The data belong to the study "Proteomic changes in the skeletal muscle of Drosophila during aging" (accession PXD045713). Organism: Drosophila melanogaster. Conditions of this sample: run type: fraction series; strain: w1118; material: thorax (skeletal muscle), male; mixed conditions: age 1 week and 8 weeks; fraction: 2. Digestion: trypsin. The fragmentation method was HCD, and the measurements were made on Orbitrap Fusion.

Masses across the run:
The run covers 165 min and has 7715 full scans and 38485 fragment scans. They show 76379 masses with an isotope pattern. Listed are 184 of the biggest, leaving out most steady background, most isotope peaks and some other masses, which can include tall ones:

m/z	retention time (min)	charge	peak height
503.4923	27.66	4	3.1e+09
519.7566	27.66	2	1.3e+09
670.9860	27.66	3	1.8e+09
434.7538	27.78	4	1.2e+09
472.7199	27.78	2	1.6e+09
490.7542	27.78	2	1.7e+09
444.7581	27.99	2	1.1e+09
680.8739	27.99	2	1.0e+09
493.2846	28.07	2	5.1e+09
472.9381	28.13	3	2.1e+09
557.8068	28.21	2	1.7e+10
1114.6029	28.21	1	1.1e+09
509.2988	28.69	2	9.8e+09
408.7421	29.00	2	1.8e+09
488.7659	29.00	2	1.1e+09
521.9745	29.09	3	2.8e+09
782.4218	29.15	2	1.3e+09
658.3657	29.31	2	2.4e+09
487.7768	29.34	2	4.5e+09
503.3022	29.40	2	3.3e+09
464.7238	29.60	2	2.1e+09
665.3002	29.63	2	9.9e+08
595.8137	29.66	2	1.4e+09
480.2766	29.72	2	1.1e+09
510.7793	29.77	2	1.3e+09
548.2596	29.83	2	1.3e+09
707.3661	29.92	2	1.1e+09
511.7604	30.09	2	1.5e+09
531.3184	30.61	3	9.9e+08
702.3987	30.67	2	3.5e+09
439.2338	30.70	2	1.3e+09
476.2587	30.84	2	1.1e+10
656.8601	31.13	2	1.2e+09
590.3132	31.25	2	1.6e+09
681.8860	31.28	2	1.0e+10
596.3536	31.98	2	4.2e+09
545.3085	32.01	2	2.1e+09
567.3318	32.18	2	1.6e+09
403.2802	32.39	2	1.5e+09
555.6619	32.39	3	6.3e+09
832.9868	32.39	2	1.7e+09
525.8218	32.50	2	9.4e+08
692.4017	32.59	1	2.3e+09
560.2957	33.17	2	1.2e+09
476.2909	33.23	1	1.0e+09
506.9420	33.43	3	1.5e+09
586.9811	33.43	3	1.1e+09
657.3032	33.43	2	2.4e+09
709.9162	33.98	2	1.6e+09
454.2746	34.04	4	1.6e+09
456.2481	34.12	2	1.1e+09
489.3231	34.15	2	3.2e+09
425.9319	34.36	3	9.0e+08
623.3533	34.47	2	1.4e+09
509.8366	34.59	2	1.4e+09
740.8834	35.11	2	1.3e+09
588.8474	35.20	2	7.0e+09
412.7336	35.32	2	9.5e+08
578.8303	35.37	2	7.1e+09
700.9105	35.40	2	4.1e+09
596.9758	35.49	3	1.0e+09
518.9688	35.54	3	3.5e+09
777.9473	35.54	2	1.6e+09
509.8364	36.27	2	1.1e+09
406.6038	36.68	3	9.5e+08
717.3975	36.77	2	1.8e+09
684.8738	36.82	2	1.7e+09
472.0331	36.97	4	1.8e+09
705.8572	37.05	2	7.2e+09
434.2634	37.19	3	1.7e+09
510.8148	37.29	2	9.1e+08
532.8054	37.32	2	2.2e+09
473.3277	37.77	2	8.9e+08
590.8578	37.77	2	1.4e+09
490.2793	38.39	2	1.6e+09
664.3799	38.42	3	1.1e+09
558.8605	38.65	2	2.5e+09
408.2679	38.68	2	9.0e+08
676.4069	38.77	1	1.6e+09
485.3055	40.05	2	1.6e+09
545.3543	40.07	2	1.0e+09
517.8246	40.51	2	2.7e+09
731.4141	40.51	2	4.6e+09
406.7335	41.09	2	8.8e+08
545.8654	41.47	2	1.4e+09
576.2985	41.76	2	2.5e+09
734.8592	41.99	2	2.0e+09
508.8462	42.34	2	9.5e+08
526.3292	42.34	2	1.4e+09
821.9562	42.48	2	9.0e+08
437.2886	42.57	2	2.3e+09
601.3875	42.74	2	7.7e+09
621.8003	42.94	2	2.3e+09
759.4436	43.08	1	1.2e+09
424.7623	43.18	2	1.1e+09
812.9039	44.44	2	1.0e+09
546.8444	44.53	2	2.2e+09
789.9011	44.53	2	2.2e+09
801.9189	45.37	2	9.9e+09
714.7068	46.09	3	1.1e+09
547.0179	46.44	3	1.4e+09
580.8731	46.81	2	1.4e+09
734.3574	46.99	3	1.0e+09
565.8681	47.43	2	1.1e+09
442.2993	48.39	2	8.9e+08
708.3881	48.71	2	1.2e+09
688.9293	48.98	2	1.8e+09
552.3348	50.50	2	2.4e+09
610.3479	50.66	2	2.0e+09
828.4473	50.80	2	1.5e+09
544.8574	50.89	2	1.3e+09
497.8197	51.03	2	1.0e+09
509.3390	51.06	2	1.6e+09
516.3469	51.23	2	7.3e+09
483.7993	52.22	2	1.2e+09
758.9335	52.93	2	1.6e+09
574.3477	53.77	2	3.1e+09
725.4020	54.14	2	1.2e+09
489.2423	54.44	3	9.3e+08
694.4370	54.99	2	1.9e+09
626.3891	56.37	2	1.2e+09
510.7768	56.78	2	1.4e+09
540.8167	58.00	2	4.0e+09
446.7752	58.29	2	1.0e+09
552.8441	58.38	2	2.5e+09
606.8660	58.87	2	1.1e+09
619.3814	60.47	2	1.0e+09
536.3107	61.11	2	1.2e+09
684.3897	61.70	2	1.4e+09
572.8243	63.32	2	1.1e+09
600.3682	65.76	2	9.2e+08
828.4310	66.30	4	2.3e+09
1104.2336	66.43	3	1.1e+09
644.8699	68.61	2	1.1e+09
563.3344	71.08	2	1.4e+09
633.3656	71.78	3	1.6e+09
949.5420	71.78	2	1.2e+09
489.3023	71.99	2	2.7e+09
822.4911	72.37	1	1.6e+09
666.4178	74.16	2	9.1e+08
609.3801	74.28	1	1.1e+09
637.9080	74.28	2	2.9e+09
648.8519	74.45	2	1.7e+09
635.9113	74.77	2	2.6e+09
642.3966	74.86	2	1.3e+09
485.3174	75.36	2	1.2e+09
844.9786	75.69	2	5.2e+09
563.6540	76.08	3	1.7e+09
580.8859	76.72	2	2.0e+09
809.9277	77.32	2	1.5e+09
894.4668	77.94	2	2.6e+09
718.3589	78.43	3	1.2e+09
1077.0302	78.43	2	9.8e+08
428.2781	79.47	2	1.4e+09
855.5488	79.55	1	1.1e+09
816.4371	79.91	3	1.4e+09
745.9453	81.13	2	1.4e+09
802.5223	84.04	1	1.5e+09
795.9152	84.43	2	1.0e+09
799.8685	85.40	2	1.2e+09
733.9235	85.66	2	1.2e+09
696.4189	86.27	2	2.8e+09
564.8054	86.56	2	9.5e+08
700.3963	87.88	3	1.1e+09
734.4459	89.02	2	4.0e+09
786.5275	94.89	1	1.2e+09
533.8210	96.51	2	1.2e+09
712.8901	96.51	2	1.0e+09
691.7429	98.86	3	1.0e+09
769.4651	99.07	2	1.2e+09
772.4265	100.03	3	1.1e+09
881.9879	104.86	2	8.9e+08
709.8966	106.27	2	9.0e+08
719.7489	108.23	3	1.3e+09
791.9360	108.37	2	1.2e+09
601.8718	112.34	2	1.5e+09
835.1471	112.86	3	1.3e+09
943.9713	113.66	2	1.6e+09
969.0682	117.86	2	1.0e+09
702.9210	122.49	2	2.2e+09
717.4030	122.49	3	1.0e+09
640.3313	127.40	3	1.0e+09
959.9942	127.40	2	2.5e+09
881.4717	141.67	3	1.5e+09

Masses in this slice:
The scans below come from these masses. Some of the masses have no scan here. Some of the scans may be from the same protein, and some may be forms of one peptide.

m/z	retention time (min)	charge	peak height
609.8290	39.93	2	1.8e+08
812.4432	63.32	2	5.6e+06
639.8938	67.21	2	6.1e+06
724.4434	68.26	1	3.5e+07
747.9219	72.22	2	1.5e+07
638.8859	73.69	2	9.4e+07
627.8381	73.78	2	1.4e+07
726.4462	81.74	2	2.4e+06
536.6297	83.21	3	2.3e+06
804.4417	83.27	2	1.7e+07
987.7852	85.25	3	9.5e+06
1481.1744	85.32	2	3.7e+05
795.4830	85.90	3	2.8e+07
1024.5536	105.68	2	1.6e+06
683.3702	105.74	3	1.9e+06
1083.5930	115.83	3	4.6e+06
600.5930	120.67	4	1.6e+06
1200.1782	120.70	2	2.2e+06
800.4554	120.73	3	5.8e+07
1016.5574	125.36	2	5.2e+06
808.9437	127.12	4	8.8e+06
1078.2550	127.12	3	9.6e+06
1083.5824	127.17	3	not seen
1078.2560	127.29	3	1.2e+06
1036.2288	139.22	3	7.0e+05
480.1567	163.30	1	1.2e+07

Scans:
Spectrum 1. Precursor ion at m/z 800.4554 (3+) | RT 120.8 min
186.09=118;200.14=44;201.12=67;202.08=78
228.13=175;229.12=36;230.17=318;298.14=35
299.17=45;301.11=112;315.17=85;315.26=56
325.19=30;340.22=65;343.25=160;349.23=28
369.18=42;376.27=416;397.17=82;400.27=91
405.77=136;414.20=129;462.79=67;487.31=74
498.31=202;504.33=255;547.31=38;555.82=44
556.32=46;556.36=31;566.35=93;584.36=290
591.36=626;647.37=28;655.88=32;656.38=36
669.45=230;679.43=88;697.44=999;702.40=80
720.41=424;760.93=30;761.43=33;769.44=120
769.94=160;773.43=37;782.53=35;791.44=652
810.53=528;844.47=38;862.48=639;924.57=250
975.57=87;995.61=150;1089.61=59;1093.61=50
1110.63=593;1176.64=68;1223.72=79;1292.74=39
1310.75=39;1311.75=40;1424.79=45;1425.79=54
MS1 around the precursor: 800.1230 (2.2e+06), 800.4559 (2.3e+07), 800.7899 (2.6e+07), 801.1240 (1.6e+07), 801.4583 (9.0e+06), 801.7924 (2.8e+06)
Top hit: [TMT6plex]-IGPSILNADLSNLAAESQK[TMT6plex], near certain, 99%
Source protein: Ribulose-phosphate 3-epimerase (Rpe, Q95RV5)
Fragment matches: 376.27: y1, 504.33: y2, 591.36: y3, 720.41: y4, 791.44: y5, 862.48: y6, 975.57: y7, 1089.61: y8, 1176.64: y9, 343.25: b1, 400.27: b2, 584.36: b4, 697.44: b5, 810.53: b6, 924.57: b7, 995.61: b8, 1110.63: b9, 1223.72: b10, 1310.75: b11, 1424.79: b12, 487.31: y2-NH3, 702.40: y4-H2O, 773.43: y5-H2O, 844.47: y6-H2O, 566.35: b4-H2O, 679.43: b5-H2O, 1093.61: b9-NH3, 1292.74: b11-H2O, 315.26: a1, 556.36: a4, 669.45: a5, 782.53: a6, 186.09: internal-NA, 200.14: internal-LN-CO, 201.12: internal-SI, 202.08: internal-SN, 228.13: internal-LN, 229.12: internal-DL, 299.17: internal-LNA, 301.11: internal-NAD, 315.17: internal-LSN, 414.20: internal-LNAD, 230.17: whole tag, 1311.75: b11 isotope, 1425.79: b12 isotope

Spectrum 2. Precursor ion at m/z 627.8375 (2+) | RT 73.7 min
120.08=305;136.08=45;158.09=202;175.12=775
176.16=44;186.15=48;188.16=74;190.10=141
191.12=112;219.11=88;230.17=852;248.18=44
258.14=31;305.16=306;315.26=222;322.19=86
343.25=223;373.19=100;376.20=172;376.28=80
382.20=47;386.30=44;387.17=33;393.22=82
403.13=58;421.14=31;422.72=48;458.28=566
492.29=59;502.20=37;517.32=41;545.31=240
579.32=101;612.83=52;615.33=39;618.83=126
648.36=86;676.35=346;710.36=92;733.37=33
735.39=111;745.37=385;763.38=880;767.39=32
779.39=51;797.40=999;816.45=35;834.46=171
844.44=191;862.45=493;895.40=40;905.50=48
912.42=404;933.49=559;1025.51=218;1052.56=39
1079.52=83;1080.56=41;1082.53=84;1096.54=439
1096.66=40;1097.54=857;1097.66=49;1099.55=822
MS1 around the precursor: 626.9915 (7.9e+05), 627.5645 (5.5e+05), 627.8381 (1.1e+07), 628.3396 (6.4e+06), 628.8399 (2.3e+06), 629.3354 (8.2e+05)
Top hit: [TMT6plex]-LDSMSVAFR, near certain, 99%
Source protein: GH22160p (Dmel\CG5805, Q9VC40)
Fragment matches: 175.12: y1, 322.19: y2, 393.22: y3, 492.29: y4, 579.32: y5, 710.36: y6, 797.40: y7, 912.42: y8, 343.25: b1, 458.28: b2, 545.31: b3, 676.35: b4, 763.38: b5, 862.45: b6, 933.49: b7, 1080.56: b8, 158.09: y1-NH3, 305.16: y2-NH3, 376.20: y3-NH3, 779.39: y7-H2O, 895.40: y8-NH3, 745.37: b5-H2O, 844.44: b6-H2O, 315.26: a1, 517.32: a3, 648.36: a4, 735.39: a5, 834.46: a6, 905.50: a7, 1052.56: a8, 618.83: prec-H2O++, 191.12: internal-AF-CO, 219.11: internal-AF, 258.14: internal-SVA, 421.14: internal-DSMS, 120.08: imm. F, 230.17: whole tag

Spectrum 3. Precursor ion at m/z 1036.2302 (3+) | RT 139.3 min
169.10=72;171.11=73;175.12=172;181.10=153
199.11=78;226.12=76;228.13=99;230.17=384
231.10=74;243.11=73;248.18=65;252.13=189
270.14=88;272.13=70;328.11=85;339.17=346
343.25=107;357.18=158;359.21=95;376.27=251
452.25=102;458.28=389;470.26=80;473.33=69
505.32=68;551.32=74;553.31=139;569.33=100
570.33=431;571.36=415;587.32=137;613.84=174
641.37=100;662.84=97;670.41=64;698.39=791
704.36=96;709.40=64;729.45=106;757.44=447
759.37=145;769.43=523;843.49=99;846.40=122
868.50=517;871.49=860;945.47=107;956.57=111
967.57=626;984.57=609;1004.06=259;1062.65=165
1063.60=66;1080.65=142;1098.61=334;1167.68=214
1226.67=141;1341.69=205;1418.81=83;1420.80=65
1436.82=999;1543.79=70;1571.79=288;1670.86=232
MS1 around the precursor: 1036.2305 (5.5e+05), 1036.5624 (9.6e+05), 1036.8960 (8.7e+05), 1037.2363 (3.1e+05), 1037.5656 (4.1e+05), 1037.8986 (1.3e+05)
Top hit: [TMT6plex]-LDLWNLNQDTEVPTASIVVAGAPALNR, near certain, 99%
Source protein: Cytoplasmic dynein 1 intermediate chain (sw, Q24246)
Fragment matches: 175.12: y1, 570.33: y5, 641.37: y6, 698.39: y7, 769.43: y8, 868.50: y9, 967.57: y10, 1080.65: y11, 1167.68: y12, 1436.82: y15, 343.25: b1, 458.28: b2, 571.36: b3, 757.44: b4, 871.49: b5, 984.57: b6, 1098.61: b7, 1226.67: b8, 1341.69: b9, 1571.79: b11, 1670.86: b12, 272.13: y2-NH3, 553.31: y5-NH3, 1418.81: y15-H2O, 729.45: a4, 843.49: a5, 956.57: a6, 1543.79: a11, 169.10: internal-AP, 171.11: internal-VA, 181.10: internal-PT-H2O, 199.11: internal-PT, 226.12: internal-GAP, 228.13: internal-NL, 231.10: internal-TE, 243.11: internal-NQ, 252.13: internal-PTA-H2O, 270.14: internal-PTA, 357.18: internal-PTAS, 470.26: internal-PTASI, 569.33: internal-PTASIV, 230.17: whole tag

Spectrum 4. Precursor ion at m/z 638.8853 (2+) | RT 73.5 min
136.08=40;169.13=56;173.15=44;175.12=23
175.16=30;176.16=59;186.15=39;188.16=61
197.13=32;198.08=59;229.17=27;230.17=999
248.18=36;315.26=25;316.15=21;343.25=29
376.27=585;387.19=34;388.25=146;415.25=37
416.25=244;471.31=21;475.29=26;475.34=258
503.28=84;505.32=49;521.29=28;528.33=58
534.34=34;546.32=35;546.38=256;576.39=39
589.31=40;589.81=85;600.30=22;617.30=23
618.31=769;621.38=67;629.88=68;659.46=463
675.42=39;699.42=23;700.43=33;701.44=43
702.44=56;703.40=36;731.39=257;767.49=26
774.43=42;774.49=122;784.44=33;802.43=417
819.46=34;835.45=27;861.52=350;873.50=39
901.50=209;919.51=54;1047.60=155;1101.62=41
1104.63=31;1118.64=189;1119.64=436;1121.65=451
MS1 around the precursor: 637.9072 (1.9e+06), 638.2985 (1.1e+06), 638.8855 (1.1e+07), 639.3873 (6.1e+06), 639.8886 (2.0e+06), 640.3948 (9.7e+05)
Top hit: [TMT6plex]-WSDLAVK[TMT6plex], near certain, 99%
Source protein: T-complex protein 1 subunit gamma (CCT3, P48605)
Fragment matches: 376.27: y1, 475.34: y2, 546.38: y3, 659.46: y4, 774.49: y5, 861.52: y6, 416.25: b1, 503.28: b2, 618.31: b3, 731.39: b4, 802.43: b5, 901.50: b6, 600.30: b3-H2O, 388.25: a1, 475.29: a2, 703.40: a4, 774.43: a5, 873.50: a6, 629.88: prec-H2O++, 316.15: internal-SDL, 387.19: internal-SDLA, 230.17: whole tag

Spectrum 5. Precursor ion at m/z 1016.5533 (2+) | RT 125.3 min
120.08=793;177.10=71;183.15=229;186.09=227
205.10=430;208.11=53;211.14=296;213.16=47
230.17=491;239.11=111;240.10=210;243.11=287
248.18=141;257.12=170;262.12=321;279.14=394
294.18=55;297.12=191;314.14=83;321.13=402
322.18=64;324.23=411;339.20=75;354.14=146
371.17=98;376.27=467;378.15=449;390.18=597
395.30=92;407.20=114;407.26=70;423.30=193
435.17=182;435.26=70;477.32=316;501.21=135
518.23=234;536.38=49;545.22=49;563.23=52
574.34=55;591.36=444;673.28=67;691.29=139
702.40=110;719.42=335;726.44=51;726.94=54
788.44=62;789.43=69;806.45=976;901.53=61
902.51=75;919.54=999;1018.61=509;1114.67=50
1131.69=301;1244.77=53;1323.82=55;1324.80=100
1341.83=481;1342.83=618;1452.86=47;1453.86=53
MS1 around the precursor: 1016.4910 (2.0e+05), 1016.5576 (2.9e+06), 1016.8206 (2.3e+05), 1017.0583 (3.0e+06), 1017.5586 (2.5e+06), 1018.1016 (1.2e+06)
Top hit: [Acetyl]-MFGGQQPILVLSQNTK[TMT6plex], near certain, 99%
Source protein: T-complex protein 1 subunit gamma (CCT3, P48605)
Fragment matches: 376.27: y1, 477.32: y2, 591.36: y3, 719.42: y4, 806.45: y5, 919.54: y6, 1018.61: y7, 1131.69: y8, 1244.77: y9, 1341.83: y10, 321.13: b2, 378.15: b3, 435.17: b4, 563.23: b5, 691.29: b6, 574.34: y3-NH3, 702.40: y4-NH3, 788.44: y5-H2O, 789.43: y5-NH3, 901.53: y6-H2O, 902.51: y6-NH3, 1114.67: y8-NH3, 1323.82: y10-H2O, 1324.80: y10-NH3, 1452.86: y11-NH3, 726.44: y11-H2O++, 545.22: b5-H2O, 673.28: b6-H2O, 177.10: internal-FG-CO, 183.15: internal-PI-CO, 186.09: internal-GQ, 205.10: internal-FG, 211.14: internal-PI, 213.16: internal-LV, 243.11: internal-QN, 257.12: internal-QQ, 262.12: internal-FGG, 314.14: internal-GQQ, 324.23: internal-PIL, 339.20: internal-QPI, 371.17: internal-GGQQ, 390.18: internal-FGGQ, 423.30: internal-PILV, 536.38: internal-PILVL, 120.08: imm. F, 230.17: whole tag, 726.94: y11-H2O++ isotope, 1342.83: y10 isotope, 1453.86: y11-NH3 isotope

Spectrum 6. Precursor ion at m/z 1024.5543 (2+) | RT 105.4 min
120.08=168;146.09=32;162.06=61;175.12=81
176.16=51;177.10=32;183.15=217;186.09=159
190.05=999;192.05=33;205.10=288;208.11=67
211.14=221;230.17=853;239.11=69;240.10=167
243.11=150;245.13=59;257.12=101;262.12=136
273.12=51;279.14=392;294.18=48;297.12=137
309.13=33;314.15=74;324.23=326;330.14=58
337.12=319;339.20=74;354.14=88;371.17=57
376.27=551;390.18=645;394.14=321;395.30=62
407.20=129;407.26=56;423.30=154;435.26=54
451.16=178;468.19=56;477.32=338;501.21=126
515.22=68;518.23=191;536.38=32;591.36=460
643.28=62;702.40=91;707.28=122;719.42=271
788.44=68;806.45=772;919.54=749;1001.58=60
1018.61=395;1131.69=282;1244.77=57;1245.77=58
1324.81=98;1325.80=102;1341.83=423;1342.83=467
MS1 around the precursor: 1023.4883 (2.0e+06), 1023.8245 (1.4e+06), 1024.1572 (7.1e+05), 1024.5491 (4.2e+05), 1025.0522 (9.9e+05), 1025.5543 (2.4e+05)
Against scan 5, the neutral mass is about 16.00 Da heavier. The peaks in common include scan 5's y3, y4, y5, y6, y7, y8, y9 and y10. Shifted by that mass: scan 5's b2 to 337.12, b3 to 394.14, b4 to 451.16, b6 to 707.28.
Top hit: [Acetyl]-M[Oxidation]FGGQQPILVLSQNTK[TMT6plex], near certain, 99%
Source protein: T-complex protein 1 subunit gamma (CCT3, P48605)
Fragment matches: 376.27: y1, 477.32: y2, 591.36: y3, 719.42: y4, 806.45: y5, 919.54: y6, 1018.61: y7, 1131.69: y8, 1244.77: y9, 1341.83: y10, 190.05: b1, 337.12: b2, 394.14: b3, 451.16: b4, 707.28: b6, 702.40: y4-NH3, 788.44: y5-H2O, 1001.58: y7-NH3, 1324.81: y10-NH3, 273.12: b2-CH4SO, 330.14: b3-CH4SO, 515.22: b5-CH4SO, 643.28: b6-CH4SO, 162.06: a1, 309.13: a2, 177.10: internal-FG-CO, 183.15: internal-PI-CO, 186.09: internal-GQ, 205.10: internal-FG, 211.14: internal-PI, 243.11: internal-QN, 257.12: internal-QQ, 262.12: internal-FGG, 314.15: internal-GQQ, 324.23: internal-PIL, 339.20: internal-QPI, 371.17: internal-GGQQ, 390.18: internal-FGGQ, 423.30: internal-PILV, 536.38: internal-PILVL, 120.08: imm. F, 230.17: whole tag, 1245.77: y9 isotope, 1325.80: y10-NH3 isotope, 1342.83: y10 isotope

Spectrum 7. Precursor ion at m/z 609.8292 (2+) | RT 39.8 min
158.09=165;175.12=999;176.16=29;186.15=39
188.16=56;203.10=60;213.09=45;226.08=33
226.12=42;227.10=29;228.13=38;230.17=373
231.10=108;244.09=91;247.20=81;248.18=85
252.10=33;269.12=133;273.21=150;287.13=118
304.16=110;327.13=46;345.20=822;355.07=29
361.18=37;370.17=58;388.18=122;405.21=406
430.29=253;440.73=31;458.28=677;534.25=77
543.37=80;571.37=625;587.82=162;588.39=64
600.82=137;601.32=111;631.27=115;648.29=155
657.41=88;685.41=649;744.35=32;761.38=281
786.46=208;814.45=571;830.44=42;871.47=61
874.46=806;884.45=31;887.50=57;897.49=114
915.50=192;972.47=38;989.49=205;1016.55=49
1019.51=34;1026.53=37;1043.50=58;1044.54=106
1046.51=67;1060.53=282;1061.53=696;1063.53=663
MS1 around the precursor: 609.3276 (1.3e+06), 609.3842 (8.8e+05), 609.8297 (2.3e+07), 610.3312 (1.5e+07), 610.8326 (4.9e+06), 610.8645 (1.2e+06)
Top hit: [TMT6plex]-DILNETER, near certain, 99%
Source protein: T-complex protein 1 subunit gamma (CCT3, P48605)
Fragment matches: 175.12: y1, 304.16: y2, 405.21: y3, 534.25: y4, 648.29: y5, 761.38: y6, 874.46: y7, 345.20: b1, 458.28: b2, 571.37: b3, 685.41: b4, 814.45: b5, 915.50: b6, 1044.54: b7, 158.09: y1-NH3, 287.13: y2-NH3, 388.18: y3-NH3, 631.27: y5-NH3, 744.35: y6-NH3, 897.49: b6-H2O, 1026.53: b7-H2O, 430.29: a2, 543.37: a3, 657.41: a4, 786.46: a5, 887.50: a6, 1016.55: a7, 600.82: prec-H2O++, 601.32: prec-NH3++, 203.10: internal-ET-CO, 213.09: internal-ET-H2O, 226.08: internal-NE-H2O, 228.13: internal-LN, 231.10: internal-ET, 244.09: internal-NE, 230.17: whole tag

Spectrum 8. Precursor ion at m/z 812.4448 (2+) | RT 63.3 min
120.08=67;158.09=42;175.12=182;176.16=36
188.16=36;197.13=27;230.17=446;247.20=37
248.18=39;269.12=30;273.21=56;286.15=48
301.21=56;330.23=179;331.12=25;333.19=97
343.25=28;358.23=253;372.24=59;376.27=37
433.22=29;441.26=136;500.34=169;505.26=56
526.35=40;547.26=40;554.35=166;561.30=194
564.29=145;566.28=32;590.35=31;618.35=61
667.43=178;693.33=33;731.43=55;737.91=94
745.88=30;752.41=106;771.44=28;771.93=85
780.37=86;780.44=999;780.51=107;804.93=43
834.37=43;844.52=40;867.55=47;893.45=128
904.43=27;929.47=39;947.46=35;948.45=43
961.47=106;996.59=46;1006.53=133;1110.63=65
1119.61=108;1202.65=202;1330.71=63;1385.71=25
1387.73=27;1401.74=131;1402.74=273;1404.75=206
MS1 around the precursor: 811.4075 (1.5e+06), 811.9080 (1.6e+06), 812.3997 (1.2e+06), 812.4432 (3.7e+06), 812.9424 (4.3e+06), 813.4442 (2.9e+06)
Top hit: [TMT6plex]-QM[Oxidation]IILSENFQR, very likely, 90%
Source protein: Cytoplasmic dynein 1 intermediate chain (sw, Q24246)
Fragment matches: 175.12: y1, 564.29: y4, 693.33: y5, 780.37: y6, 893.45: y7, 1006.53: y8, 1119.61: y9, 358.23: b1, 505.26: b2, 618.35: b3, 731.43: b4, 844.52: b5, 158.09: y1-NH3, 286.15: y2-NH3, 433.22: y3-NH3, 547.26: y4-NH3, 1202.65: y10-CH4SO, 441.26: b2-CH4SO, 554.35: b3-CH4SO, 667.43: b4-CH4SO, 780.51: b5-CH4SO, 867.55: b6-CH4SO, 996.59: b7-CH4SO, 1110.63: b8-CH4SO, 330.23: a1, 590.35: a3, 780.44: prec-CH4SO++, 331.12: internal-SEN, 120.08: imm. F, 230.17: whole tag

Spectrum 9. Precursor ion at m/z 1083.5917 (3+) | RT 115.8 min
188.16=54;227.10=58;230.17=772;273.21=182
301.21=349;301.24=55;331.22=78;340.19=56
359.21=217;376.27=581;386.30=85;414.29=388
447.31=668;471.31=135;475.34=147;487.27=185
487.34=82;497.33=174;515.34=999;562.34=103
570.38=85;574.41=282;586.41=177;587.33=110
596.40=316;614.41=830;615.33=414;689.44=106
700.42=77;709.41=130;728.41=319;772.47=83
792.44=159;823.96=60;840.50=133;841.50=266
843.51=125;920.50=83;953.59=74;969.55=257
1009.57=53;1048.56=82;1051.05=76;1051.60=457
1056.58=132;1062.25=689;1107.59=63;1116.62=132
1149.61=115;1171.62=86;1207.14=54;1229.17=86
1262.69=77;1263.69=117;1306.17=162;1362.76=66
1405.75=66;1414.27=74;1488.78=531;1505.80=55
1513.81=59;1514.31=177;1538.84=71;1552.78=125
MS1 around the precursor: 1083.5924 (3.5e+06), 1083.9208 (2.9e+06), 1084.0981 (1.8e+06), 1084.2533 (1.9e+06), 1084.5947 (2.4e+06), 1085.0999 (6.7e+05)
Top hit: [TMT6plex]-EQQILQFFVQRPNENLQAM[Oxidation]DVVK[TMT6plex], near certain, 99%
Source protein: Beta-lactamase-like protein 2 homolog (CG12375, Q9VLS9)
Fragment matches: 376.27: y1, 475.34: y2, 574.41: y3, 689.44: y4, 1262.69: y9, 359.21: b1, 487.27: b2, 615.33: b3, 728.41: b4, 841.50: b5, 969.55: b6, 1116.62: b7, 1263.69: b8, 1362.76: b9, 823.96: b11++, 1051.05: b15++, 1107.59: b16++, 1171.62: b17++, 1207.14: b18++, 772.47: y5-CH4SO, 843.51: y6-CH4SO, 1538.84: y12-CH4SO, 920.50: b13-H2O++, 331.22: a1, 587.33: a3, 700.42: a4, 1062.25: prec-CH4SO+++, 230.17: whole tag
Likely also present: [TMT6plex]-ALTVPELTQQM[Oxidation]FDAK[TMT6plex]/2 at m/z 1083.60, with 414.29: b2, 447.31: y2, 515.34: b3, 562.34: y3, 614.41: b4, 709.41: y4, 840.50: b6, 953.59: b7, 1552.78: y11

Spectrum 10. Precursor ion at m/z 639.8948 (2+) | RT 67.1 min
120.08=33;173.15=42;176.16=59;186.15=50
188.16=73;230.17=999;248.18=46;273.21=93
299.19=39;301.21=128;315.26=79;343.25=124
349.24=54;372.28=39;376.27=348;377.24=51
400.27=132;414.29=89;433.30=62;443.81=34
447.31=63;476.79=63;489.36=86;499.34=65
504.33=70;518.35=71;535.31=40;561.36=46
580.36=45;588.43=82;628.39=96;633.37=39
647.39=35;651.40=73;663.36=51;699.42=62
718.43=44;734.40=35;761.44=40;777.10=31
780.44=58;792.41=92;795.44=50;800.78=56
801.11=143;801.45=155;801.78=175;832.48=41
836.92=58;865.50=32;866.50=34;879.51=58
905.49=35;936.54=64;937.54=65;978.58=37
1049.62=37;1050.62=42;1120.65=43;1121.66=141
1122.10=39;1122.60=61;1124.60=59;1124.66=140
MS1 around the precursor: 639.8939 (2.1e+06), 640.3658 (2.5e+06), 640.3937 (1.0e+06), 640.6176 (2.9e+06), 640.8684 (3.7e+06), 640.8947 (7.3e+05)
Top hit: [TMT6plex]-IAFAEAAK[TMT6plex], near certain, 99%
Source protein: Peroxidasin (Pxn, Q9VZZ4)
Fragment matches: 376.27: y1, 447.31: y2, 518.35: y3, 647.39: y4, 718.43: y5, 865.50: y6, 936.54: y7, 343.25: b1, 414.29: b2, 561.36: b3, 761.44: b5, 832.48: b6, 315.26: a1, 120.08: imm. F, 230.17: whole tag, 866.50: y6 isotope, 937.54: y7 isotope

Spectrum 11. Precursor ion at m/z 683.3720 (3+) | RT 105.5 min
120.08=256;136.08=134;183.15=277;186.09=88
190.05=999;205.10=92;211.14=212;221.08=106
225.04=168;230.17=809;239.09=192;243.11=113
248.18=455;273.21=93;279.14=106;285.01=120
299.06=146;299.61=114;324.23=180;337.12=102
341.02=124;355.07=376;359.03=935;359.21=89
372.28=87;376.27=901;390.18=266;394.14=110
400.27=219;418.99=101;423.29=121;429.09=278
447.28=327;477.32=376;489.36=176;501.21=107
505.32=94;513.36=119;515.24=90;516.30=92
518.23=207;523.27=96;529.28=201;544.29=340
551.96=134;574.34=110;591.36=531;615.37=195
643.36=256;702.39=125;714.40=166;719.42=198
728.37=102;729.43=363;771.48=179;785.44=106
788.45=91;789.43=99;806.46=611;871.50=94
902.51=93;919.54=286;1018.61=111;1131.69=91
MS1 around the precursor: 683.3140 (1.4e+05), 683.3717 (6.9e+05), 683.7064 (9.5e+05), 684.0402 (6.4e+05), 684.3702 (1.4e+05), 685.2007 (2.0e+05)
The same neutral mass as scan 6, at another charge and at about the same time. Shared peaks include scan 6's y1, y2, y3, y4, y5, y6, y7 and y8.
Top hit: [Acetyl]-M[Oxidation]FGGQQPILVLSQNTK[TMT6plex], near certain, 99%
Source protein: T-complex protein 1 subunit gamma (CCT3, P48605)
Fragment matches: 376.27: y1, 477.32: y2, 591.36: y3, 719.42: y4, 806.46: y5, 919.54: y6, 1018.61: y7, 1131.69: y8, 190.05: b1, 337.12: b2, 394.14: b3, 574.34: y3-NH3, 702.39: y4-NH3, 788.45: y5-H2O, 789.43: y5-NH3, 902.51: y6-NH3, 243.11: internal-GGQ, 324.23: internal-PIL, 390.18: internal-FGGQ, 423.29: internal-PILV, 120.08: imm. F, 230.17: whole tag

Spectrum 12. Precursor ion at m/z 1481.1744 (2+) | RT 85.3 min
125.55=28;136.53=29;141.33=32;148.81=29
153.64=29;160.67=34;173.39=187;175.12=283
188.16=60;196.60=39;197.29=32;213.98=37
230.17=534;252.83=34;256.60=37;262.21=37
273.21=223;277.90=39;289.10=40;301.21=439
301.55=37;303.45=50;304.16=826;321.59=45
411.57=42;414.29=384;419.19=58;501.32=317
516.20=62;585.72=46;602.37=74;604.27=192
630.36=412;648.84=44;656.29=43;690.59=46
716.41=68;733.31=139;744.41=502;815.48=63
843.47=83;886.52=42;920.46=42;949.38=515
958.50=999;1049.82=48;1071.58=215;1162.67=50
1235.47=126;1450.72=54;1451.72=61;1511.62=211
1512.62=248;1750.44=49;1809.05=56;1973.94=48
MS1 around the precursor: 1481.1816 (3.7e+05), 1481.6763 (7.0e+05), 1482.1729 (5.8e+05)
Top hit: [TMT6plex]-ALSENVDIYTDYIGGGDSEEANDER, near certain, 99%
Source protein: Cytoplasmic dynein 1 intermediate chain (sw, Q24246)
Fragment matches: 175.12: y1, 304.16: y2, 419.19: y3, 604.27: y5, 733.31: y6, 949.38: y8, 1235.47: y12, 1511.62: y14, 301.21: b1, 414.29: b2, 501.32: b3, 630.36: b4, 744.41: b5, 843.47: b6, 958.50: b7, 1071.58: b8, 1450.72: b11, 516.20: y4-NH3, 273.21: a1, 602.37: a4, 716.41: a5, 815.48: a6, 230.17: whole tag, 1451.72: b11 isotope, 1512.62: y14 isotope

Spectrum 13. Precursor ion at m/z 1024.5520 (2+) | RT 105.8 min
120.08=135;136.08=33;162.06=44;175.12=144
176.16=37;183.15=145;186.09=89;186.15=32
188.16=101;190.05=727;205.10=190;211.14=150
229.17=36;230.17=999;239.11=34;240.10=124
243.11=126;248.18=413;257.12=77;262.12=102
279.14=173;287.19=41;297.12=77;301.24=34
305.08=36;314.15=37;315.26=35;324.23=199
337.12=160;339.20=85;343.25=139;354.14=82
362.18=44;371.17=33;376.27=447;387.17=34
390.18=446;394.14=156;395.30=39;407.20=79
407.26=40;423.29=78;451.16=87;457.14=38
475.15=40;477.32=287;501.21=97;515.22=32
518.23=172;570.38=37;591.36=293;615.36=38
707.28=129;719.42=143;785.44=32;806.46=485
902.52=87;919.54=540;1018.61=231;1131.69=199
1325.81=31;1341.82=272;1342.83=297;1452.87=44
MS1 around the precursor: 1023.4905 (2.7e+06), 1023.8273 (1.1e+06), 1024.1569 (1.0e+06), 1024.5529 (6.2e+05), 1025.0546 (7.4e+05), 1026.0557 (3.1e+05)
Same precursor as scan 6 and at about the same time. The peaks in common include scan 6's y2, y3, y4, y5, y6, y7, y8 and y10.
Top hit: [Acetyl]-M[Oxidation]FGGQQPILVLSQNTK[TMT6plex], near certain, 99%
Source protein: T-complex protein 1 subunit gamma (CCT3, P48605)
Fragment matches: 376.27: y1, 477.32: y2, 591.36: y3, 719.42: y4, 806.46: y5, 919.54: y6, 1018.61: y7, 1131.69: y8, 1341.82: y10, 190.05: b1, 337.12: b2, 394.14: b3, 451.16: b4, 707.28: b6, 902.52: y6-NH3, 387.17: b4-CH4SO, 515.22: b5-CH4SO, 162.06: a1, 183.15: internal-PI-CO, 186.09: internal-GQ, 205.10: internal-FG, 211.14: internal-PI, 243.11: internal-QN, 257.12: internal-QQ, 262.12: internal-FGG, 314.15: internal-GQQ, 324.23: internal-PIL, 339.20: internal-QPI, 371.17: internal-GGQQ, 390.18: internal-FGGQ, 423.29: internal-PILV, 120.08: imm. F, 230.17: whole tag, 1342.83: y10 isotope

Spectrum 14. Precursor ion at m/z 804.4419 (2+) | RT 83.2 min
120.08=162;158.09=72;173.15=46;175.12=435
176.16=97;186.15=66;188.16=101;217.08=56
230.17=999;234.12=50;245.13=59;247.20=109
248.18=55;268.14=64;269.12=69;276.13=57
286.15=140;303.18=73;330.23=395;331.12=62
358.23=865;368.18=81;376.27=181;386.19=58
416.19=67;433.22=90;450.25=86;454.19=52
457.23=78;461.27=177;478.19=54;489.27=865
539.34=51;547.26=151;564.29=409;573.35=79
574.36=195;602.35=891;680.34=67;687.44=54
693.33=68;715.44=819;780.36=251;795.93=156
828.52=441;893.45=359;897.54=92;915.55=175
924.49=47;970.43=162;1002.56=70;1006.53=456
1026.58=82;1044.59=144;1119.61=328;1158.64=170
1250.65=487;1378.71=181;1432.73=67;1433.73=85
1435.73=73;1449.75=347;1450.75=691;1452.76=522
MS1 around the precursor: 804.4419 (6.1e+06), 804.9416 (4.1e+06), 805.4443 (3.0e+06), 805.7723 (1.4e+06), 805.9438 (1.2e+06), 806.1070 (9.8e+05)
Compared with scan 8, the neutral mass is about 16.01 Da lighter. Recurring here: scan 8's b1, y1, y4, y5, y6, y7, y8 and y9. Shifted by that mass: scan 8's b2 to 489.27, b3 to 602.35, b4 to 715.44, b5 to 828.52.
Top hit: [TMT6plex]-QMIILSENFQR, near certain, 99%
Source protein: Cytoplasmic dynein 1 intermediate chain (sw, Q24246)
Fragment matches: 175.12: y1, 303.18: y2, 450.25: y3, 564.29: y4, 693.33: y5, 780.36: y6, 893.45: y7, 1006.53: y8, 1119.61: y9, 1250.65: y10, 358.23: b1, 489.27: b2, 602.35: b3, 715.44: b4, 828.52: b5, 915.55: b6, 1044.59: b7, 1158.64: b8, 158.09: y1-NH3, 286.15: y2-NH3, 433.22: y3-NH3, 547.26: y4-NH3, 897.54: b6-H2O, 1026.58: b7-H2O, 330.23: a1, 461.27: a2, 574.36: a3, 687.44: a4, 795.93: prec-NH3++, 217.08: internal-SE, 245.13: internal-MI, 276.13: internal-FQ, 331.12: internal-SEN, 478.19: internal-SENF, 120.08: imm. F, 230.17: whole tag

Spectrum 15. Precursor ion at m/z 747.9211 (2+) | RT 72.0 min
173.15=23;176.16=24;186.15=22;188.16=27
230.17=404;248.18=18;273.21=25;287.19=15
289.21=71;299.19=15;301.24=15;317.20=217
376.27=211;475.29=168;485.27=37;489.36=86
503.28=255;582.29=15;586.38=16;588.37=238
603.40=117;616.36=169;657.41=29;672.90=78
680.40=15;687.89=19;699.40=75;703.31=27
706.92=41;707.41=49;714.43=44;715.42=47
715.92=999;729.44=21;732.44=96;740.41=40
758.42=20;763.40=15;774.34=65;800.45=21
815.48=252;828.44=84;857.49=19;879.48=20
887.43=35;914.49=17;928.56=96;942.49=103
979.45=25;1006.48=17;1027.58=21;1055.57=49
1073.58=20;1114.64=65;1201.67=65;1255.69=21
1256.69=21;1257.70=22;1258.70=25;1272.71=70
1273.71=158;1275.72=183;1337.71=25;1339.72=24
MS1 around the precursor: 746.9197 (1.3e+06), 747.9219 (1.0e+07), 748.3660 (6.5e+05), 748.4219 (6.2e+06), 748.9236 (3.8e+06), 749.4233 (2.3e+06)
Top hit: [TMT6plex]-SWIM[Oxidation]ENLK[TMT6plex], near certain, 99%
Source protein: GH12395p (CG17837, Q95SN8)
Fragment matches: 376.27: y1, 489.36: y2, 603.40: y3, 732.44: y4, 879.48: y5, 317.20: b1, 503.28: b2, 616.36: b3, 763.40: b4, 1006.48: b6, 586.38: y3-NH3, 714.43: y4-H2O, 715.42: y4-NH3, 815.48: y5-CH4SO, 928.56: y6-CH4SO, 1114.64: y7-CH4SO, 485.27: b2-H2O, 699.40: b4-CH4SO, 828.44: b5-CH4SO, 942.49: b6-CH4SO, 1055.57: b7-CH4SO, 289.21: a1, 475.29: a2, 588.37: a3, 715.92: prec-CH4SO++, 230.17: whole tag

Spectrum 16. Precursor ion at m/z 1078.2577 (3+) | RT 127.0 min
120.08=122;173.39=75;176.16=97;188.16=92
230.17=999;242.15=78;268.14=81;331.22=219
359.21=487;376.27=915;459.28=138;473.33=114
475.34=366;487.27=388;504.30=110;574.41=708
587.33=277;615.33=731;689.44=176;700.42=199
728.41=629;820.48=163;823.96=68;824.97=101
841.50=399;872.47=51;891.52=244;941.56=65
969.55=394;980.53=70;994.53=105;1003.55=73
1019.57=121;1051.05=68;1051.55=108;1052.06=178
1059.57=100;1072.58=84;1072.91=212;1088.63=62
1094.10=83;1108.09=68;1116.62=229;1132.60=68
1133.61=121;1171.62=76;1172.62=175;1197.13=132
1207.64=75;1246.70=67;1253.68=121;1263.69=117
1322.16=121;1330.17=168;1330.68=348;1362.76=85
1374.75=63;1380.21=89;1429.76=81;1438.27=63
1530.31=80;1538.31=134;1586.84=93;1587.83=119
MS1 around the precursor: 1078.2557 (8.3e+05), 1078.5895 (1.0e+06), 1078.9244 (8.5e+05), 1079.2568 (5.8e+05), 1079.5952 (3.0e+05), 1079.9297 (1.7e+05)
Relative to scan 9, this peptide measures about 16.00 Da lighter. Shared peaks include that scan's b9, b11++, b15++, b17++, y1, y2, y3 and y4. Shifted by that mass: scan 9's y9 to 1246.70.
Top hit: [TMT6plex]-EQQILQFFVQRPNENLQAMDVVK[TMT6plex], near certain, 99%
Source protein: Beta-lactamase-like protein 2 homolog (CG12375, Q9VLS9)
Fragment matches: 376.27: y1, 475.34: y2, 574.41: y3, 689.44: y4, 820.48: y5, 891.52: y6, 1019.57: y7, 1246.70: y9, 1586.84: y12, 1132.60: y17++, 359.21: b1, 487.27: b2, 615.33: b3, 728.41: b4, 841.50: b5, 969.55: b6, 1116.62: b7, 1263.69: b8, 1362.76: b9, 823.96: b11++, 1051.05: b15++, 1171.62: b17++, 1330.17: b20++, 331.22: a1, 459.28: a2, 587.33: a3, 700.42: a4, 941.56: a6, 1088.63: a7, 1072.58: prec-NH3+++, 242.15: internal-QI, 120.08: imm. F, 230.17: whole tag, 1051.55: b15++ isotope, 1052.06: b15++ 2nd isotope, 1072.91: prec-NH3+++ isotope, 1330.68: b20++ isotope, 1587.83: y12 isotope

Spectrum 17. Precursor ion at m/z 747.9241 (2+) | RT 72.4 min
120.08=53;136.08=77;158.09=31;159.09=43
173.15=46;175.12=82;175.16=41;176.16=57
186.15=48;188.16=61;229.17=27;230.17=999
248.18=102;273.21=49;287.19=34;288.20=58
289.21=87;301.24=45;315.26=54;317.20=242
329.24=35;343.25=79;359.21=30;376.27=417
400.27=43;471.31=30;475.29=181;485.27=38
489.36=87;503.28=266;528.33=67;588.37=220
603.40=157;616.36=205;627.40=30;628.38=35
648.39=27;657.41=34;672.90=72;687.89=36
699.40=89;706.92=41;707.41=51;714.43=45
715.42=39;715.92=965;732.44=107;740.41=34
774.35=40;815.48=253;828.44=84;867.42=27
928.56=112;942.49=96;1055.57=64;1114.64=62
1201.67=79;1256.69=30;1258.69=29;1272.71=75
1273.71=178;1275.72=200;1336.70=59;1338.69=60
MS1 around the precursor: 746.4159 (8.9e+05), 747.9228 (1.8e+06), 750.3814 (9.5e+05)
Same precursor as scan 15 and at about the same time. Shared peaks include that scan's b1, b2, b3, y1, y2, y3 and y4.
Top hit: [TMT6plex]-SWIM[Oxidation]ENLK[TMT6plex], near certain, 99%
Source protein: GH12395p (CG17837, Q95SN8)
Fragment matches: 376.27: y1, 489.36: y2, 603.40: y3, 732.44: y4, 317.20: b1, 503.28: b2, 616.36: b3, 714.43: y4-H2O, 715.42: y4-NH3, 815.48: y5-CH4SO, 928.56: y6-CH4SO, 1114.64: y7-CH4SO, 485.27: b2-H2O, 699.40: b4-CH4SO, 828.44: b5-CH4SO, 942.49: b6-CH4SO, 1055.57: b7-CH4SO, 289.21: a1, 475.29: a2, 588.37: a3, 715.92: prec-CH4SO++, 159.09: imm. W, 230.17: whole tag

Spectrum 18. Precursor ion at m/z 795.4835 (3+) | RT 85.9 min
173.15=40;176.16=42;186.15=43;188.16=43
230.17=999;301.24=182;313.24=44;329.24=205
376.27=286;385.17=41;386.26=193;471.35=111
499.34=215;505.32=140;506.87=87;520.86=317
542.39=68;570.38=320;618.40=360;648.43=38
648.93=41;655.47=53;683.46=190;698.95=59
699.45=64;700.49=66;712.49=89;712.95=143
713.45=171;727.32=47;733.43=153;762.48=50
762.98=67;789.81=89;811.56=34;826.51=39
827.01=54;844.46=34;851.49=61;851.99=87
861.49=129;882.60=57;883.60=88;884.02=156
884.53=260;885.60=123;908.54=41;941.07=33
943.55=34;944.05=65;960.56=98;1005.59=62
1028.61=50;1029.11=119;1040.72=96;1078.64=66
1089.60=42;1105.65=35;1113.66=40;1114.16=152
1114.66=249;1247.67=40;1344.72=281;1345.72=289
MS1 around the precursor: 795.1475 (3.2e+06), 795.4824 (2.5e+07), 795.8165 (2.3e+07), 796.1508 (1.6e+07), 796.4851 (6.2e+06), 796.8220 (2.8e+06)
Top hit: [TMT6plex]-VGLAIK[TMT6plex]PGTEVQDLEK[TMT6plex], near certain, 99%
Source protein: Ribulose-phosphate 3-epimerase (Rpe, Q95RV5)
Fragment matches: 376.27: y1, 505.32: y2, 618.40: y3, 733.43: y4, 861.49: y5, 960.56: y6, 1089.60: y7, 1247.67: y9, 1344.72: y10, 851.49: y11++, 943.55: y13++, 1028.61: y15++, 329.24: b1, 386.26: b2, 499.34: b3, 570.38: b4, 683.46: b5, 1040.72: b6, 520.86: b6++, 648.43: b9++, 712.95: b10++, 762.48: b11++, 826.51: b12++, 884.02: b13++, 844.46: y5-NH3, 301.24: a1, 471.35: a3, 542.39: a4, 655.47: a5, 789.81: prec-NH3+++, 385.17: internal-PGTE, 230.17: whole tag, 648.93: b9++ isotope, 713.45: b10++ isotope, 762.98: b11++ isotope, 827.01: b12++ isotope, 851.99: y11++ isotope, 884.53: b13++ isotope, 944.05: y13++ isotope, 1029.11: y15++ isotope, 1345.72: y10 isotope

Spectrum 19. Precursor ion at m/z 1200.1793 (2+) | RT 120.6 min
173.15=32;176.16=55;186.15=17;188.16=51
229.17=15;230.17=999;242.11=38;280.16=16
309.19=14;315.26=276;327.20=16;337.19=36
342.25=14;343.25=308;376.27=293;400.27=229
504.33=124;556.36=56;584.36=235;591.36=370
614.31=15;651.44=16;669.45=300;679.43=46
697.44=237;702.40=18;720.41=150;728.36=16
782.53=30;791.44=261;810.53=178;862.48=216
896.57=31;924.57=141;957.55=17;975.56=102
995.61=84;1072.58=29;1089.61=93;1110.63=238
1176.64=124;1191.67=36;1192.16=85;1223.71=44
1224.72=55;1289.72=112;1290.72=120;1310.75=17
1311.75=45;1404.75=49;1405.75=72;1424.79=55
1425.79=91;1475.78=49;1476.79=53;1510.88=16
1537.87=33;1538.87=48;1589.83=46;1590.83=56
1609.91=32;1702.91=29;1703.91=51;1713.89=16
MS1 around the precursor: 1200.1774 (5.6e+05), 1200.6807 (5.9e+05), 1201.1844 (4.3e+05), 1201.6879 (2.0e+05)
The same neutral mass as scan 1, at another charge and at about the same time. The peaks in common include scan 1's y2, y3, y4, y5, y6, y7, y8 and y9.
Top hit: [TMT6plex]-IGPSILNADLSNLAAESQK[TMT6plex], near certain, 99%
Source protein: Ribulose-phosphate 3-epimerase (Rpe, Q95RV5)
Fragment matches: 376.27: y1, 504.33: y2, 591.36: y3, 720.41: y4, 791.44: y5, 862.48: y6, 975.56: y7, 1089.61: y8, 1176.64: y9, 1289.72: y10, 1404.75: y11, 1475.78: y12, 1589.83: y13, 1702.91: y14, 343.25: b1, 400.27: b2, 584.36: b4, 697.44: b5, 810.53: b6, 924.57: b7, 995.61: b8, 1110.63: b9, 1223.71: b10, 1310.75: b11, 1424.79: b12, 1537.87: b13, 702.40: y4-H2O, 957.55: y7-H2O, 1072.58: y8-NH3, 679.43: b5-H2O, 315.26: a1, 556.36: a4, 669.45: a5, 782.53: a6, 896.57: a7, 1191.67: prec-NH3++, 242.11: internal-GPS, 230.17: whole tag, 1192.16: prec-NH3++ isotope, 1224.72: b10 isotope, 1290.72: y10 isotope, 1405.75: y11 isotope, 1425.79: b12 isotope, 1476.79: y12 isotope, 1538.87: b13 isotope, 1590.83: y13 isotope, 1703.91: y14 isotope

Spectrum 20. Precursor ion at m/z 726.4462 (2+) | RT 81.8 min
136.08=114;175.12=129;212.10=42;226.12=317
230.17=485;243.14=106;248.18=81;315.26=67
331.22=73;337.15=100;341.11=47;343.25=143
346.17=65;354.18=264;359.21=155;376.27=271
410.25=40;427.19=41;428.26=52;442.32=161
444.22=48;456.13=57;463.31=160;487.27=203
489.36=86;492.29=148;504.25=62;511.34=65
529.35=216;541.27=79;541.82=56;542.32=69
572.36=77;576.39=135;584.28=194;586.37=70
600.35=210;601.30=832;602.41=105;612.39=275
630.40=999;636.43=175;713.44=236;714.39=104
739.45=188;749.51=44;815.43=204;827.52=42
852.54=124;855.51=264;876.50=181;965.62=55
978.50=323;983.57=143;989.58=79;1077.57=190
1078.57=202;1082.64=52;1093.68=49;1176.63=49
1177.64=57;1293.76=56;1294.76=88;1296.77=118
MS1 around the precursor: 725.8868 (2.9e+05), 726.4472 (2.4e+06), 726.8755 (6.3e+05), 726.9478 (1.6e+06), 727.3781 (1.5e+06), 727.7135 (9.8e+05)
Top hit: [TMT6plex]-EQLLYLSK[TMT6plex], near certain, 99%
Source protein: Maternal effect protein staufen (stau, P25159)
Fragment matches: 376.27: y1, 463.31: y2, 576.39: y3, 739.45: y4, 852.54: y5, 965.62: y6, 1093.68: y7, 359.21: b1, 487.27: b2, 600.35: b3, 713.44: b4, 876.50: b5, 989.58: b6, 331.22: a1, 572.36: a3, 136.08: imm. Y, 230.17: whole tag

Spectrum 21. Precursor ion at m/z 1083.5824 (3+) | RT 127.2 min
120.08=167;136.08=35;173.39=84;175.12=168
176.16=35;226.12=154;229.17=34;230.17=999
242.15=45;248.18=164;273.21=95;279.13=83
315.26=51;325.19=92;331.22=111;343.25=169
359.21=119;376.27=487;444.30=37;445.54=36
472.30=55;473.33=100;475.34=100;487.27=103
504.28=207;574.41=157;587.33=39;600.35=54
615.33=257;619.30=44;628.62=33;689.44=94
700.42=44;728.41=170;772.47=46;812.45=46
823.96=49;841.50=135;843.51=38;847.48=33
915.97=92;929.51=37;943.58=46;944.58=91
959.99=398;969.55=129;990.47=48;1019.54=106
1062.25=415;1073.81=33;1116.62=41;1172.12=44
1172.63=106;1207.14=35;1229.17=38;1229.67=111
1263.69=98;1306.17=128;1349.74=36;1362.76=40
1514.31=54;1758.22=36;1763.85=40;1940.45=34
Same precursor as scan 9, but 11 min later. Shared peaks include that scan's b8, b9, b11++, b18++, y1, y2, y3 and y4.
Top hit: [TMT6plex]-EQQILQFFVQRPNENLQAM[Oxidation]DVVK[TMT6plex], near certain, 99%
Source protein: Beta-lactamase-like protein 2 homolog (CG12375, Q9VLS9)
Fragment matches: 376.27: y1, 475.34: y2, 574.41: y3, 689.44: y4, 359.21: b1, 487.27: b2, 615.33: b3, 728.41: b4, 841.50: b5, 969.55: b6, 1116.62: b7, 1263.69: b8, 1362.76: b9, 823.96: b11++, 929.51: b13++, 1207.14: b18++, 772.47: y5-CH4SO, 843.51: y6-CH4SO, 331.22: a1, 587.33: a3, 700.42: a4, 1062.25: prec-CH4SO+++, 120.08: imm. F, 230.17: whole tag

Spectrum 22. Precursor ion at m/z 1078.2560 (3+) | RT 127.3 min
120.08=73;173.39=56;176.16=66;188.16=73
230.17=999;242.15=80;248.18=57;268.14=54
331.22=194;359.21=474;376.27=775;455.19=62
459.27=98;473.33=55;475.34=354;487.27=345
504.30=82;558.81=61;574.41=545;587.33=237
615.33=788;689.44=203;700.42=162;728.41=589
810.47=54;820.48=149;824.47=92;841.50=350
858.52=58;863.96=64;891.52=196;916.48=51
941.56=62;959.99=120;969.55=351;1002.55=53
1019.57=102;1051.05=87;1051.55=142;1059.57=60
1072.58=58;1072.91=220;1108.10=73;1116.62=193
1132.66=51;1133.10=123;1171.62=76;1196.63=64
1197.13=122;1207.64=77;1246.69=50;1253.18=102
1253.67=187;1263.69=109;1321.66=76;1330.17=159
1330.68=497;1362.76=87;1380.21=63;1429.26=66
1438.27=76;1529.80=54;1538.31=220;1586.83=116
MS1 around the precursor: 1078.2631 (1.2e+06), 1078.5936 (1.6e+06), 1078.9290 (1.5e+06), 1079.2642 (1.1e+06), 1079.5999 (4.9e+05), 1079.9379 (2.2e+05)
Same precursor as scan 16 and at about the same time. Recurring here: that scan's y2, y3, y4, y5, y6, y7, y9 and y12.
Top hit: [TMT6plex]-EQQILQFFVQRPNENLQAMDVVK[TMT6plex], near certain, 99%
Source protein: Beta-lactamase-like protein 2 homolog (CG12375, Q9VLS9)
Fragment matches: 376.27: y1, 475.34: y2, 574.41: y3, 689.44: y4, 820.48: y5, 891.52: y6, 1019.57: y7, 1132.66: y8, 1246.69: y9, 1586.83: y12, 1196.63: y18++, 1253.18: y19++, 359.21: b1, 487.27: b2, 615.33: b3, 728.41: b4, 841.50: b5, 969.55: b6, 1116.62: b7, 1263.69: b8, 1362.76: b9, 1051.05: b15++, 1171.62: b17++, 1330.17: b20++, 1429.26: b22++, 1002.55: y7-NH3, 824.47: b5-NH3, 1321.66: b20-NH3++, 331.22: a1, 459.27: a2, 587.33: a3, 700.42: a4, 941.56: a6, 1072.58: prec-NH3+++, 242.15: internal-QI, 455.19: internal-PNEN, 120.08: imm. F, 230.17: whole tag, 1051.55: b15++ isotope, 1197.13: y18++ isotope, 1253.67: y19++ isotope

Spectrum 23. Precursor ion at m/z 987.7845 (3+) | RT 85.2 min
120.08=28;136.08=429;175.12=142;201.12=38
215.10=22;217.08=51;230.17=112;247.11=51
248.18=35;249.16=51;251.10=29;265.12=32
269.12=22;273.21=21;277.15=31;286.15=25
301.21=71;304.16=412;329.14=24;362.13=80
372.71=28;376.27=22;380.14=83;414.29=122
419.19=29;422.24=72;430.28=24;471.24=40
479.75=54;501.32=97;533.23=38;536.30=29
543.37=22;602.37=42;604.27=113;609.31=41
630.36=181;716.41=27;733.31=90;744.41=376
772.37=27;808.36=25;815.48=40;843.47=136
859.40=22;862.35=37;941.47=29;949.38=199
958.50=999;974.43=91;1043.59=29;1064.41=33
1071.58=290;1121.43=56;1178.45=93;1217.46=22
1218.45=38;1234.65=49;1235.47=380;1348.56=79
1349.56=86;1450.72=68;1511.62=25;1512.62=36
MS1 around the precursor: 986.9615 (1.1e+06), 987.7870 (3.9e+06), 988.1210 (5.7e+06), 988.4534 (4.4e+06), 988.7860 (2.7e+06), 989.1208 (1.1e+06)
Same neutral mass as scan 12, at another charge and at about the same time. Recurring here: that scan's y1, y2, y3, y5, y6, y8, y12 and y14.
Top hit: [TMT6plex]-ALSENVDIYTDYIGGGDSEEANDER, near certain, 99%
Source protein: Cytoplasmic dynein 1 intermediate chain (sw, Q24246)
Fragment matches: 175.12: y1, 304.16: y2, 419.19: y3, 533.23: y4, 604.27: y5, 733.31: y6, 862.35: y7, 949.38: y8, 1064.41: y9, 1121.43: y10, 1178.45: y11, 1235.47: y12, 1348.56: y13, 1511.62: y14, 301.21: b1, 414.29: b2, 501.32: b3, 630.36: b4, 744.41: b5, 843.47: b6, 958.50: b7, 1071.58: b8, 1234.65: b9, 1450.72: b11, 286.15: y2-H2O, 1217.46: y12-H2O, 1218.45: y12-NH3, 941.47: b7-NH3, 273.21: a1, 602.37: a4, 716.41: a5, 815.48: a6, 1043.59: a8, 201.12: internal-LS, 215.10: internal-VD, 217.08: internal-SE, 247.11: internal-YT-H2O, 249.16: internal-IY-CO, 265.12: internal-YT, 277.15: internal-IY, 329.14: internal-NVD, 362.13: internal-YTD-H2O, 380.14: internal-YTD, 136.08: imm. Y, 230.17: whole tag, 1349.56: y13 isotope, 1512.62: y14 isotope

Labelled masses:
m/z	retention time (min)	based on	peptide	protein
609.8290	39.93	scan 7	[TMT6plex]-DILNETER	CCT3
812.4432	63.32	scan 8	[TMT6plex]-QM[Oxidation]IILSENFQR	sw
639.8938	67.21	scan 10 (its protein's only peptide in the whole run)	[TMT6plex]-IAFAEAAK[TMT6plex]	Pxn (rests on one peptide)
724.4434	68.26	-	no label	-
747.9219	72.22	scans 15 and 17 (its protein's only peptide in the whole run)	[TMT6plex]-SWIM[Oxidation]ENLK[TMT6plex]	GH12395p (Q95SN8) (rests on one peptide)
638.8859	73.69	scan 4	[TMT6plex]-WSDLAVK[TMT6plex]	CCT3
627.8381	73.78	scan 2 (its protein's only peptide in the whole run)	[TMT6plex]-LDSMSVAFR	GH22160p (Q9VC40) (rests on one peptide)
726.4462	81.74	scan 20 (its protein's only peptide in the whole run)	[TMT6plex]-EQLLYLSK[TMT6plex]	stau (rests on one peptide)
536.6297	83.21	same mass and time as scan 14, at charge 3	[TMT6plex]-QMIILSENFQR	sw
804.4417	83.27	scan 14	[TMT6plex]-QMIILSENFQR	sw
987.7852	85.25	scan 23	[TMT6plex]-ALSENVDIYTDYIGGGDSEEANDER	sw
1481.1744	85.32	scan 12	[TMT6plex]-ALSENVDIYTDYIGGGDSEEANDER	sw
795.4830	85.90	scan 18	[TMT6plex]-VGLAIK[TMT6plex]PGTEVQDLEK[TMT6plex]	Rpe
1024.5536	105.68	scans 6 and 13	[Acetyl]-M[Oxidation]FGGQQPILVLSQNTK[TMT6plex]	CCT3
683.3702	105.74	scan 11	[Acetyl]-M[Oxidation]FGGQQPILVLSQNTK[TMT6plex]	CCT3
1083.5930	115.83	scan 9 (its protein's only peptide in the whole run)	[TMT6plex]-EQQILQFFVQRPNENLQAM[Oxidation]DVVK[TMT6plex]	CG12375 (rests on one peptide)
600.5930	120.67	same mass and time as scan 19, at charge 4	[TMT6plex]-IGPSILNADLSNLAAESQK[TMT6plex]	Rpe
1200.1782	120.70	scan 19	[TMT6plex]-IGPSILNADLSNLAAESQK[TMT6plex]	Rpe
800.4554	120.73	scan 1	[TMT6plex]-IGPSILNADLSNLAAESQK[TMT6plex]	Rpe
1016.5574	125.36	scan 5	[Acetyl]-MFGGQQPILVLSQNTK[TMT6plex]	CCT3
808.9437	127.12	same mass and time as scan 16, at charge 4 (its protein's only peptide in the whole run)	[TMT6plex]-EQQILQFFVQRPNENLQAMDVVK[TMT6plex]	CG12375 (rests on one peptide)
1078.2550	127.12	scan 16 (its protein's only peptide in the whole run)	[TMT6plex]-EQQILQFFVQRPNENLQAMDVVK[TMT6plex]	CG12375 (rests on one peptide)
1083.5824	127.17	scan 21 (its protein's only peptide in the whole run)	[TMT6plex]-EQQILQFFVQRPNENLQAM[Oxidation]DVVK[TMT6plex]	CG12375 (rests on one peptide)
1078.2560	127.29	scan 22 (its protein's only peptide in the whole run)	[TMT6plex]-EQQILQFFVQRPNENLQAMDVVK[TMT6plex]	CG12375 (rests on one peptide)
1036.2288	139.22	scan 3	[TMT6plex]-LDLWNLNQDTEVPTASIVVAGAPALNR	sw
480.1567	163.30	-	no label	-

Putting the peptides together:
- Scans 1, 18 and 19: 2 peptides of Ribulose-phosphate 3-epimerase (Rpe, Q95RV5). These scans cover residues 7-25 and 114-129 of its 221 residues.
- Scans 3, 8, 12, 14 and 23: 3 peptides of Cytoplasmic dynein 1 intermediate chain (sw, Q24246). These scans cover residues 248-258, 270-294 and 583-609 of its 663 residues.
- Scans 4, 5, 6, 7, 11 and 13: 3 peptides of T-complex protein 1 subunit gamma (CCT3, P48605). These scans cover residues 1-16, 170-176 and 384-391 of its 544 residues.